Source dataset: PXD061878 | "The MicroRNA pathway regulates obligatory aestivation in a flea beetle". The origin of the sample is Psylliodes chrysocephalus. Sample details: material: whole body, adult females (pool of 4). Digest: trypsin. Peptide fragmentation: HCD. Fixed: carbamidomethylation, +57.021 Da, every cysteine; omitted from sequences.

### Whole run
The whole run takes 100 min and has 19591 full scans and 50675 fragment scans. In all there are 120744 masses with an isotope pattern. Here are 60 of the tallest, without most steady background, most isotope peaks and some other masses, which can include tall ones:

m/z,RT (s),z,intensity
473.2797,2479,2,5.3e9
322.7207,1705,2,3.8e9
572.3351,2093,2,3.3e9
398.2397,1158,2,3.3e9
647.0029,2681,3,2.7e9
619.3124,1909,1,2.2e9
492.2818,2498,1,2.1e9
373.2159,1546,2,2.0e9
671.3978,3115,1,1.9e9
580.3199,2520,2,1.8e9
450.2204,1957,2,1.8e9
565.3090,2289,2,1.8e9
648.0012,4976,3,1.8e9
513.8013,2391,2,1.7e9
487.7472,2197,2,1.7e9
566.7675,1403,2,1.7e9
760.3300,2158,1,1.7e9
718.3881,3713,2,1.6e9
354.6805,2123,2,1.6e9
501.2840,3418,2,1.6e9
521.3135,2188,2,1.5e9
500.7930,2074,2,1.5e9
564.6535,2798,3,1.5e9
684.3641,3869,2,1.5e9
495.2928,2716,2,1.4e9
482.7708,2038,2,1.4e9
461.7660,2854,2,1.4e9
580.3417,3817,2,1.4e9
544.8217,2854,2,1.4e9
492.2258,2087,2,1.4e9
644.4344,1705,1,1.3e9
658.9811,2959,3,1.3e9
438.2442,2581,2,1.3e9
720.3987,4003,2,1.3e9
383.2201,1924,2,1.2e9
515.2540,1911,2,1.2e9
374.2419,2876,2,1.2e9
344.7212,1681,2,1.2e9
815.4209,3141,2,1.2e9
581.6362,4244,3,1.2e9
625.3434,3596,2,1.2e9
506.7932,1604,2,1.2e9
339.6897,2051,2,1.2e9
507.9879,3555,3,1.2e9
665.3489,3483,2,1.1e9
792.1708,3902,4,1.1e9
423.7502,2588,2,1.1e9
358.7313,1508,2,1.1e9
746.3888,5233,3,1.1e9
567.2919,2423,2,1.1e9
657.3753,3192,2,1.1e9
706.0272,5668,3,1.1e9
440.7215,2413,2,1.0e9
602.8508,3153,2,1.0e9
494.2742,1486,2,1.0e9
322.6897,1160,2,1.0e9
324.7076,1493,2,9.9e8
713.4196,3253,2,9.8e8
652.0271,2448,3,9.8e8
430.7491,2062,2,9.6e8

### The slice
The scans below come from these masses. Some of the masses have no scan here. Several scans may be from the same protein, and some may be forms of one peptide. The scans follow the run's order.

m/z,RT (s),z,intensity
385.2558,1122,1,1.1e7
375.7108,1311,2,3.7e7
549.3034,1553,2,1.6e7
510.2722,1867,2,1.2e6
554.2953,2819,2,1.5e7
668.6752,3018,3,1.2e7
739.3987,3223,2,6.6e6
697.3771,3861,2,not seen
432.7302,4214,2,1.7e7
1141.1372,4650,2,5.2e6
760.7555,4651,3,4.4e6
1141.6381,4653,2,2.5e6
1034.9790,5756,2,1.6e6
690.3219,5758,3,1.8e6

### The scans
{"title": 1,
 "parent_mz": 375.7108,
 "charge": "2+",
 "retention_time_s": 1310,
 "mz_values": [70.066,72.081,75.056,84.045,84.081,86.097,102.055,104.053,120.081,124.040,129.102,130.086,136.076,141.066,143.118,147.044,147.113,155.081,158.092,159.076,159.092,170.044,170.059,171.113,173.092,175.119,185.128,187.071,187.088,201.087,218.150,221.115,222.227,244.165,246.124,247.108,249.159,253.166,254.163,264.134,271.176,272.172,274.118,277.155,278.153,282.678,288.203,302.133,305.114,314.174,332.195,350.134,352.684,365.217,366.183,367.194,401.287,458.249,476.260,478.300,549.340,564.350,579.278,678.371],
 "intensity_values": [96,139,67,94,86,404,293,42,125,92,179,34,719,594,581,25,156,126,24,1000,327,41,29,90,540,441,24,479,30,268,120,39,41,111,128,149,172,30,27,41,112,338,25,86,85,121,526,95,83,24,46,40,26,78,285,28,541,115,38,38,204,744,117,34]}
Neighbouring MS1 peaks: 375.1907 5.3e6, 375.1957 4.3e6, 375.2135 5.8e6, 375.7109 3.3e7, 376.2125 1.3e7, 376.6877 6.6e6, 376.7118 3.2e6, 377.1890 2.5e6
Assignment: no reliable match

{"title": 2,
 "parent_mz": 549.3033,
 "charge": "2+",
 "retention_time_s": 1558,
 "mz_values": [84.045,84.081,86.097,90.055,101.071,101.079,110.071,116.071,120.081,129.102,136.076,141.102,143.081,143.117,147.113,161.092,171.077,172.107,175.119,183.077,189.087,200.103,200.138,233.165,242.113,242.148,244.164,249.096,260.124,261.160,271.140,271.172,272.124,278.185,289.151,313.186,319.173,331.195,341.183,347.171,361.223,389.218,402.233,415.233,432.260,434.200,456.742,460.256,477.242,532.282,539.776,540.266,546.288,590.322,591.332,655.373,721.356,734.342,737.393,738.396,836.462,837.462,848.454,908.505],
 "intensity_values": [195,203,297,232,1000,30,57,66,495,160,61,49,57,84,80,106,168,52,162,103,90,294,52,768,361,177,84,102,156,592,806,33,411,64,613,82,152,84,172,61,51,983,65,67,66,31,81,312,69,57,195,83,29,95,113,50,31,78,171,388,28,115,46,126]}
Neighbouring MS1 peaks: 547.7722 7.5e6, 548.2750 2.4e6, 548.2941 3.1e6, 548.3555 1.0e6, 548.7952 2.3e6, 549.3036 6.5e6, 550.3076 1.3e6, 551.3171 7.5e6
Assignment: STAVFINTSR with an M+2 precursor [fairly confident, 90%]
Matched peaks:
175.12	y(1)
477.24	y(4)
590.32	y(5)
737.39	y(6)
836.46	y(7)
189.09	b(2)
260.12	b(3)
171.08	b(2)-18
242.11	b(3)-18
341.18	b(4)-18
161.09	a(2)
539.78	p-17^2
86.10	imm(L/I)
120.08	imm(F)
738.40	y(6) 13C
837.46	y(7) 13C

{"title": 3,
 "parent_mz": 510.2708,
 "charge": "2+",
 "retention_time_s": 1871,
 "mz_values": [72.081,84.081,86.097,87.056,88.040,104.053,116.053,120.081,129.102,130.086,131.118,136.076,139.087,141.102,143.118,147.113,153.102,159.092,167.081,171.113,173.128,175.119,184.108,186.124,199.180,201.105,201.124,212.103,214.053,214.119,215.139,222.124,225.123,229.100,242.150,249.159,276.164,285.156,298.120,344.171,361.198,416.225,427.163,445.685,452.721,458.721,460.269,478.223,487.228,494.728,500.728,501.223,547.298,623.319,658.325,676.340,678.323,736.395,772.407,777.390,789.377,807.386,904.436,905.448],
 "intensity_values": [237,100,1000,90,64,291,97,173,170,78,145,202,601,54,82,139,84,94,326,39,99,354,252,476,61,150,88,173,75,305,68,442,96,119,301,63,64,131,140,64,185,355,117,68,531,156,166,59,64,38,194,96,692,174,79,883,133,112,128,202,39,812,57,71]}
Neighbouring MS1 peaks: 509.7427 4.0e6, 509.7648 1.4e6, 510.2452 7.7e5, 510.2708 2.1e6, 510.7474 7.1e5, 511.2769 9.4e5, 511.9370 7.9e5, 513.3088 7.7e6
Assignment: IQVFDPSGR with an M+1 precursor [leaning, 80%]
Matched peaks:
175.12	y(1)
416.23	y(4)
678.32	y(6)
777.39	y(7)
905.45	y(8)
242.15	b(2)
225.12	b(2)-17
72.08	imm(V)
86.10	imm(L/I)
88.04	imm(D)
120.08	imm(F)

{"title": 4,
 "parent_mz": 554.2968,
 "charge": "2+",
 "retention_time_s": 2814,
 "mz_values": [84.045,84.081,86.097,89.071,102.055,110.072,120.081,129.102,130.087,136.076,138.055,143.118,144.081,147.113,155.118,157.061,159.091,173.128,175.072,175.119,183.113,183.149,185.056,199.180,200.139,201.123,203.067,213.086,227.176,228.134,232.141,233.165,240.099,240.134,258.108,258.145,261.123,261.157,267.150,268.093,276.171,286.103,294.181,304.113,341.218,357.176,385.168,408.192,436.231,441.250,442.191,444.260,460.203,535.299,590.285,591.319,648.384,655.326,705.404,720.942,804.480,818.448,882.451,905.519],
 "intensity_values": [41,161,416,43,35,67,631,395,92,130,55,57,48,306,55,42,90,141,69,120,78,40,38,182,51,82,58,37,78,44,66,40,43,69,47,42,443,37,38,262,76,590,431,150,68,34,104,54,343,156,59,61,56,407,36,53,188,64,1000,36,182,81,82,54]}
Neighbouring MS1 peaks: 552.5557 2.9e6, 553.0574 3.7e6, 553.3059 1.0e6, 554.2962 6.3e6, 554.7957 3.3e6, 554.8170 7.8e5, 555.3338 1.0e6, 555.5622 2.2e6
Assignment: DSTVGIVGFGR [fairly confident, 90%]
Matched peaks:
175.12	y(1)
232.14	y(2)
436.23	y(4)
535.30	y(5)
648.38	y(6)
705.40	y(7)
804.48	y(8)
905.52	y(9)
203.07	b(2)
304.11	b(3)
460.20	b(5)
444.26	y(9)-18^2
185.06	b(2)-18
286.10	b(3)-18
385.17	b(4)-18
442.19	b(5)-18
175.07	a(2)
173.13	int TV-28
183.11	int TV-18
201.12	int TV
240.13	int TVG-18
258.15	int TVG
86.10	imm(L/I)
120.08	imm(F)

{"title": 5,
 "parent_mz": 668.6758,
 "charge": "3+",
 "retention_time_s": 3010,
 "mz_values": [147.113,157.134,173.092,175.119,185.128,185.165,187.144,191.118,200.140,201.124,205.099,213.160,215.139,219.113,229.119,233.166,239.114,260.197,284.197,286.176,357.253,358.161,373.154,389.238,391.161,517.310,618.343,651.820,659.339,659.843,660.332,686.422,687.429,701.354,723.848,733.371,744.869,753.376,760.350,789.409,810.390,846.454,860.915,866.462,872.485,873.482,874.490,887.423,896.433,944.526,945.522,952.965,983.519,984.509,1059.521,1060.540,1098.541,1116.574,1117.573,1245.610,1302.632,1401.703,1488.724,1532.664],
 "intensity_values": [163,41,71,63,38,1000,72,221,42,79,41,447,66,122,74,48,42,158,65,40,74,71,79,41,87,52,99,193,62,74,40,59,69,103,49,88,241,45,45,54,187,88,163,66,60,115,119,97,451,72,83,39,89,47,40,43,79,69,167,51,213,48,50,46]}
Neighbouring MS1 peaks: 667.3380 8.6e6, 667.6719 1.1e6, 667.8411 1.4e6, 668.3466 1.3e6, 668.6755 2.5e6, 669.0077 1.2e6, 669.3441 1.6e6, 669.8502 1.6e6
Assignment: VIATMSVGFDHLDTQEIK [confident, 99%]
Matched peaks:
147.11	y(1)
260.20	y(2)
389.24	y(3)
618.34	y(5)
733.37	y(6)
846.45	y(7)
983.52	y(8)
1098.54	y(9)
1245.61	y(10)
1302.63	y(11)
651.82	y(11)^2
1401.70	y(12)
701.35	y(12)^2
1488.72	y(13)
744.87	y(13)^2
810.39	y(14)^2
860.92	y(15)^2
896.43	y(16)^2
213.16	b(2)
284.20	b(3)
887.42	y(16)-18^2
185.17	a(2)
157.13	int IA-28
173.09	int AT
185.13	int IA
201.12	int LD-28
229.12	int LD
286.18	int IAT
391.16	int ATMS

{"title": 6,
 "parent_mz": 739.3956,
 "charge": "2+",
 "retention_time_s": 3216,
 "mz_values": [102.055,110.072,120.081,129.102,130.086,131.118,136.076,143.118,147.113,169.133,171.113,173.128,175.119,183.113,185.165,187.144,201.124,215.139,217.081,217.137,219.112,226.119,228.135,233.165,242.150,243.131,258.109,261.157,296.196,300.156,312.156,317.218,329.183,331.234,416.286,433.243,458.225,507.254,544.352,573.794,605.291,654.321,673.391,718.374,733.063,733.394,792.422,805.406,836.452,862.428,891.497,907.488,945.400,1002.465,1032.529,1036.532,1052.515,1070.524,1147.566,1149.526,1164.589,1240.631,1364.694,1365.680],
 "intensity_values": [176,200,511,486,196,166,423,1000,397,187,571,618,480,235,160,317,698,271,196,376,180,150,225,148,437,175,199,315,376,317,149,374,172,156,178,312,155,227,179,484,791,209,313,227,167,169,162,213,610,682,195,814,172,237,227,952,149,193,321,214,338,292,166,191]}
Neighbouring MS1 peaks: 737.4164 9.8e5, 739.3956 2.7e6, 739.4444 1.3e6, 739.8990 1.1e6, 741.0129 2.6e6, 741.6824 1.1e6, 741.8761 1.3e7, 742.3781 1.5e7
Assignment: ISLQEAYEQVGIK [confident, 99%]
Matched peaks:
147.11	y(1)
317.22	y(3)
416.29	y(4)
673.39	y(6)
836.45	y(7)
907.49	y(8)
1036.53	y(9)
1164.59	y(10)
1364.69	y(12)
201.12	b(2)
805.41	b(7)
129.10	y(1)-18
130.09	y(1)-17
1147.57	y(10)-17
573.79	y(10)-18^2
183.11	b(2)-18
296.20	b(3)-18
173.13	a(2)
329.18	int SLQ
458.23	int SLQE
102.06	imm(E)
136.08	imm(Y)

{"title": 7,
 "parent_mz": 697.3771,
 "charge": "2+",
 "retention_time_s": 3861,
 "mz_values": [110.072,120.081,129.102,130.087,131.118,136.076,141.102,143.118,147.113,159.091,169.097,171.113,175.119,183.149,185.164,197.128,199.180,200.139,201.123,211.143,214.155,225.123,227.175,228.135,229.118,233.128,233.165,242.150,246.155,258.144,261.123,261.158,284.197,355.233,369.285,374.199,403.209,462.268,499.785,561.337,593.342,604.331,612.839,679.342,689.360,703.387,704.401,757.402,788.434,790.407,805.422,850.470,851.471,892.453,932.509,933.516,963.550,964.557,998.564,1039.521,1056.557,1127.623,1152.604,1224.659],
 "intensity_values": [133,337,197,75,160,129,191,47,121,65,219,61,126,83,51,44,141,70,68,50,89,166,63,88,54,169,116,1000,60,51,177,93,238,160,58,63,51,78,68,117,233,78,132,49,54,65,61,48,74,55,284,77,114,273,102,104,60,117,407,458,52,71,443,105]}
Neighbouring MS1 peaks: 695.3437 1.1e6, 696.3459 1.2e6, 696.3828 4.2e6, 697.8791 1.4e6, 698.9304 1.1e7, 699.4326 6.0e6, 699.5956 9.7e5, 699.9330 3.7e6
Assignment: IQIFSPDGTFLR [confident, 98%]
Matched peaks:
175.12	y(1)
593.34	y(5)
805.42	y(7)
892.45	y(8)
1039.52	y(9)
1152.60	y(10)
242.15	b(2)
355.23	b(3)
225.12	b(2)-17
214.16	a(2)
233.17	int IF-28
261.16	int IF
120.08	imm(F)

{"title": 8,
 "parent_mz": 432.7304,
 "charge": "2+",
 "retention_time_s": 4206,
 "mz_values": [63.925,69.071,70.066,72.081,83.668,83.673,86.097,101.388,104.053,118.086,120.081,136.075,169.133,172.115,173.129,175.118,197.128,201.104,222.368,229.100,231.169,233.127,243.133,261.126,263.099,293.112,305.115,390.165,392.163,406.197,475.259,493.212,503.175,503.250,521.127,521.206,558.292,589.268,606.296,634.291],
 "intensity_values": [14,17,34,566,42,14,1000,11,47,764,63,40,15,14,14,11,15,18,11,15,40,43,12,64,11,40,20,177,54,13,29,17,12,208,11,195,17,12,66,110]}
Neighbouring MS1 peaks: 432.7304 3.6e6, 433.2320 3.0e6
Assignment: MPYELIV [fairly confident, 95%]
Matched peaks:
118.09	y(1)
231.17	y(2)
229.10	b(2)
392.16	b(3)
521.21	b(4)
634.29	b(5)
201.10	a(2)
493.21	a(4)
606.30	a(5)
243.13	int EL
293.11	int YE
390.17	int PYE
406.20	int YEL
503.25	int PYEL
70.07	imm(P)
72.08	imm(V)
86.10	imm(L/I)
104.05	imm(M)
136.08	imm(Y)

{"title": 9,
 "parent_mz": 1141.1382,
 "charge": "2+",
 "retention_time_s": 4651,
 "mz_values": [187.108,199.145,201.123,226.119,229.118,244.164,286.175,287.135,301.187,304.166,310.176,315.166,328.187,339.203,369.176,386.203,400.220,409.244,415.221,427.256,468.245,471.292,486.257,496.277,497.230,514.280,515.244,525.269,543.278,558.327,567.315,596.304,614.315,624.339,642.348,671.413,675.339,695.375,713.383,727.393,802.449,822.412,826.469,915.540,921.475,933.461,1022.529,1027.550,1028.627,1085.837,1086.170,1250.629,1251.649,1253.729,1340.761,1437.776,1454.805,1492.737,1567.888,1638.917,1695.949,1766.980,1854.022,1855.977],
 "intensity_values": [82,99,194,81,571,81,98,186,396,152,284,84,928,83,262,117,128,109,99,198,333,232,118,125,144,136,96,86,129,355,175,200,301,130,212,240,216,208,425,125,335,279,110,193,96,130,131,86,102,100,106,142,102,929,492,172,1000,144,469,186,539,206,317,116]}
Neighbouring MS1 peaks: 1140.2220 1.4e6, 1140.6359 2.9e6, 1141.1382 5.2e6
Assignment: EVIVSGGAINSPQLLMLSGIGPK with an M+1 precursor [tentative, 60%] or EVVISGGAINSPQLLMLSGIGPK with an M+1 precursor [doubtful, 35%]
Matched peaks (first sequence):
244.16	y(2)
301.19	y(3)
471.29	y(5)
558.33	y(6)
671.41	y(7)
802.45	y(8)
915.54	y(9)
1028.63	y(10)
1253.73	y(12)
1340.76	y(13)
1454.81	y(14)
1567.89	y(15)
1638.92	y(16)
1695.95	y(17)
229.12	b(2)
642.35	b(7)
713.38	b(8)
826.47	b(9)
1027.55	b(11)
1437.78	y(14)-17
567.32	b(6)-18
624.34	b(7)-18
695.38	b(8)-18
201.12	a(2)
187.11	int VS
226.12	int PQ
315.17	int INS
339.20	int PQL
386.20	int AINS

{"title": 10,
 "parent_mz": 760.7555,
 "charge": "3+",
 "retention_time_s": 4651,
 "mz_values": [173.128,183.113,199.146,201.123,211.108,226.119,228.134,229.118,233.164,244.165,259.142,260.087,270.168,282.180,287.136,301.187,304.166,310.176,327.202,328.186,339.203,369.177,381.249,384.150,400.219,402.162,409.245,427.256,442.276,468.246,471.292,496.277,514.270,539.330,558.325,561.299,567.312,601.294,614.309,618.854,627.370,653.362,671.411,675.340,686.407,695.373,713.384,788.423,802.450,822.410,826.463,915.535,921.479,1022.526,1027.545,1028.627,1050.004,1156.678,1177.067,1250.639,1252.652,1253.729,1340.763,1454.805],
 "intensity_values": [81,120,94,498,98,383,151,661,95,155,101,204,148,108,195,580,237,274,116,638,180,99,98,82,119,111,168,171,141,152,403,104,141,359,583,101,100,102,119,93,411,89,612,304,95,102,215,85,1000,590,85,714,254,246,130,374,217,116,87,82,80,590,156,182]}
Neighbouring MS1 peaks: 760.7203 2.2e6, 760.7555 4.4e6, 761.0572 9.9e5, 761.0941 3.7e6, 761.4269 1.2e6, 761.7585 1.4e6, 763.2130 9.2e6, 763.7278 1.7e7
Assignment: EVIVSGGAINSPQLLMLSGIGPK [tentative, 60%] or EVVISGGAINSPQLLMLSGIGPK [doubtful, 30%]
Matched peaks (first sequence):
244.17	y(2)
301.19	y(3)
471.29	y(5)
558.33	y(6)
671.41	y(7)
802.45	y(8)
915.54	y(9)
1028.63	y(10)
1156.68	y(11)
1253.73	y(12)
627.37	y(12)^2
1340.76	y(13)
1454.81	y(14)
229.12	b(2)
713.38	b(8)
826.46	b(9)
1027.55	b(11)
1252.65	b(13)
327.20	y(7)-18^2
618.85	y(12)-17^2
211.11	b(2)-18
567.31	b(6)-18
695.37	b(8)-18
201.12	a(2)
226.12	int PQ
228.13	int IN
339.20	int PQL

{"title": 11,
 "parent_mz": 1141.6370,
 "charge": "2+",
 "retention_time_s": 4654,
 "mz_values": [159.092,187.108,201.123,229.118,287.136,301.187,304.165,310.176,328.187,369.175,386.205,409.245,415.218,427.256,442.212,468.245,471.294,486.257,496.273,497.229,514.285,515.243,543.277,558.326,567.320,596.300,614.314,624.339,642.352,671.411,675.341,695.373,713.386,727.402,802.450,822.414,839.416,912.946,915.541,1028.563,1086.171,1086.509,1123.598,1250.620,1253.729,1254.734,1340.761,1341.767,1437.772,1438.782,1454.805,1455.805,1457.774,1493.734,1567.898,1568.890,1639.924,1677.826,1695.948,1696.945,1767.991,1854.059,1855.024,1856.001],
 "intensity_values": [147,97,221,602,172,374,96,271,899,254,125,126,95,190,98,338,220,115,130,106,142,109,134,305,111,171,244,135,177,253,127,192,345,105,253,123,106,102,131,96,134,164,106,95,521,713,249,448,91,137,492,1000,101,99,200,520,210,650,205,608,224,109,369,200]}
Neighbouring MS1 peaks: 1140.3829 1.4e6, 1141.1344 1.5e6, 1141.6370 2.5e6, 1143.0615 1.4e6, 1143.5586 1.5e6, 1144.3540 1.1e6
Assignment: EVIVSGGAINSPQLLMLSGIGPK with an M+2 precursor [leaning, 65%] or EVVISGGAINSPQLLMLSGIGPK with an M+2 precursor [doubtful, 30%]
Matched peaks (first sequence):
301.19	y(3)
471.29	y(5)
558.33	y(6)
671.41	y(7)
802.45	y(8)
915.54	y(9)
1253.73	y(12)
1340.76	y(13)
1454.81	y(14)
1567.90	y(15)
1695.95	y(17)
229.12	b(2)
642.35	b(7)
713.39	b(8)
1437.77	y(14)-17
567.32	b(6)-18
624.34	b(7)-18
695.37	b(8)-18
201.12	a(2)
386.21	int AINS
1254.73	y(12) 13C
1341.77	y(13) 13C
1438.78	y(14)-17 13C
1455.81	y(14) 13C
1568.89	y(15) 13C
1696.95	y(17) 13C

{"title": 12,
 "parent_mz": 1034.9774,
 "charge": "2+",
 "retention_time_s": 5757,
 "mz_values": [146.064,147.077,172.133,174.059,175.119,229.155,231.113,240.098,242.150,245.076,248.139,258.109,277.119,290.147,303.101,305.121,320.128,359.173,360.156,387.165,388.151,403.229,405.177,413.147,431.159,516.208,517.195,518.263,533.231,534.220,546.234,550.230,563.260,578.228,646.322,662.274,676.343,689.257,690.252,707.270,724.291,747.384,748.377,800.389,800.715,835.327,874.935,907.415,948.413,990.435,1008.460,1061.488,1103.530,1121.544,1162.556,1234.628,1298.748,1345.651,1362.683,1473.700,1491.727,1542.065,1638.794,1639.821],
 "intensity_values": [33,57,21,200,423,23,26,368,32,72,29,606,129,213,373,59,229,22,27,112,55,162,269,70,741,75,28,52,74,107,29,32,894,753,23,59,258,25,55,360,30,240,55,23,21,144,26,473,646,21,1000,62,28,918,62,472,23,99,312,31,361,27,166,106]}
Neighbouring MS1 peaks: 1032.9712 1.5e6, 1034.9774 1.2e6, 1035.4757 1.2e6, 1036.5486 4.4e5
Assignment: (ac)-MEQFEQLLTCAICLDR [confident, 99%]
Matched peaks:
175.12	y(1)
290.15	y(2)
403.23	y(3)
563.26	y(4)
676.34	y(5)
747.38	y(6)
907.42	y(7)
1008.46	y(8)
1121.54	y(9)
1234.63	y(10)
1362.68	y(11)
1491.73	y(12)
1638.79	y(13)
174.06	b(1)
303.10	b(2)
431.16	b(3)
578.23	b(4)
707.27	b(5)
835.33	b(6)
948.41	b(7)
1061.49	b(8)
546.23	y(4)-17
1103.53	y(9)-18
1345.65	y(11)-17
413.15	b(3)-18
689.26	b(5)-18
146.06	a(1)
550.23	a(4)
240.10	int EQ-18
242.15	int QL
258.11	int EQ
277.12	int FE
387.17	int EQF-18
405.18	int EQF
518.26	int FEQL
534.22	int EQFE

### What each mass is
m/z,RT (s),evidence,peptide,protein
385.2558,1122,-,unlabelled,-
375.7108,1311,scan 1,unlabelled,-
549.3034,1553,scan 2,STAVFINTSR with an M+2 precursor,Glyoxylate reductase/hydroxypyruvate reductase (A0A9P0DAR6)
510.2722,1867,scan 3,IQVFDPSGR with an M+1 precursor (uncertain),"RING finger protein nhl-1 (A0A9P0CT90), if the peptide is right"
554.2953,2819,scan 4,DSTVGIVGFGR,Glyoxylate reductase/hydroxypyruvate reductase (A0A9P0DAR6)
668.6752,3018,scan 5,VIATMSVGFDHLDTQEIK,Glyoxylate reductase/hydroxypyruvate reductase (A0A9P0DAR6)
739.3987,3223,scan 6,ISLQEAYEQVGIK,Glucose-methanol-choline oxidoreductase N-terminal domain-containing protein (A0A9P0GEE4)
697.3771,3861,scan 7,IQIFSPDGTFLR,RING finger protein nhl-1 (A0A9P0CT90)
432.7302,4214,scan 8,MPYELIV,Glyoxylate reductase/hydroxypyruvate reductase (A0A9P0DAR6)
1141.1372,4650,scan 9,EVIVSGGAINSPQLLMLSGIGPK with an M+1 precursor (uncertain),"Glucose-methanol-choline oxidoreductase N-terminal domain-containing protein (A0A9P0GEE4), if the peptide is right"
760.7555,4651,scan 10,EVIVSGGAINSPQLLMLSGIGPK (uncertain),"Glucose-methanol-choline oxidoreductase N-terminal domain-containing protein (A0A9P0GEE4), if the peptide is right"
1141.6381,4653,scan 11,EVIVSGGAINSPQLLMLSGIGPK with an M+2 precursor (uncertain),"Glucose-methanol-choline oxidoreductase N-terminal domain-containing protein (A0A9P0GEE4), if the peptide is right"
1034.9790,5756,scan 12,(ac)-MEQFEQLLTCAICLDR,RING finger protein nhl-1 (A0A9P0CT90)
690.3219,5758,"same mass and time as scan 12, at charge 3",(ac)-MEQFEQLLTCAICLDR,RING finger protein nhl-1 (A0A9P0CT90)

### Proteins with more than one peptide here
- Scans 2, 4, 5 and 8: 4 peptides of Glyoxylate reductase/hydroxypyruvate reductase (PSYICH_LOCUS15204, A0A9P0DAR6). These scans cover residues 105-122, 181-191, 264-273 and 350-356 of its 356 residues.
- Scans 7 and 12: 2 peptides of RING finger protein nhl-1 (PSYICH_LOCUS5131, A0A9P0CT90). These scans cover residues 1-16 and 1183-1194 of its 1233 residues. Scan 3 may belong here too.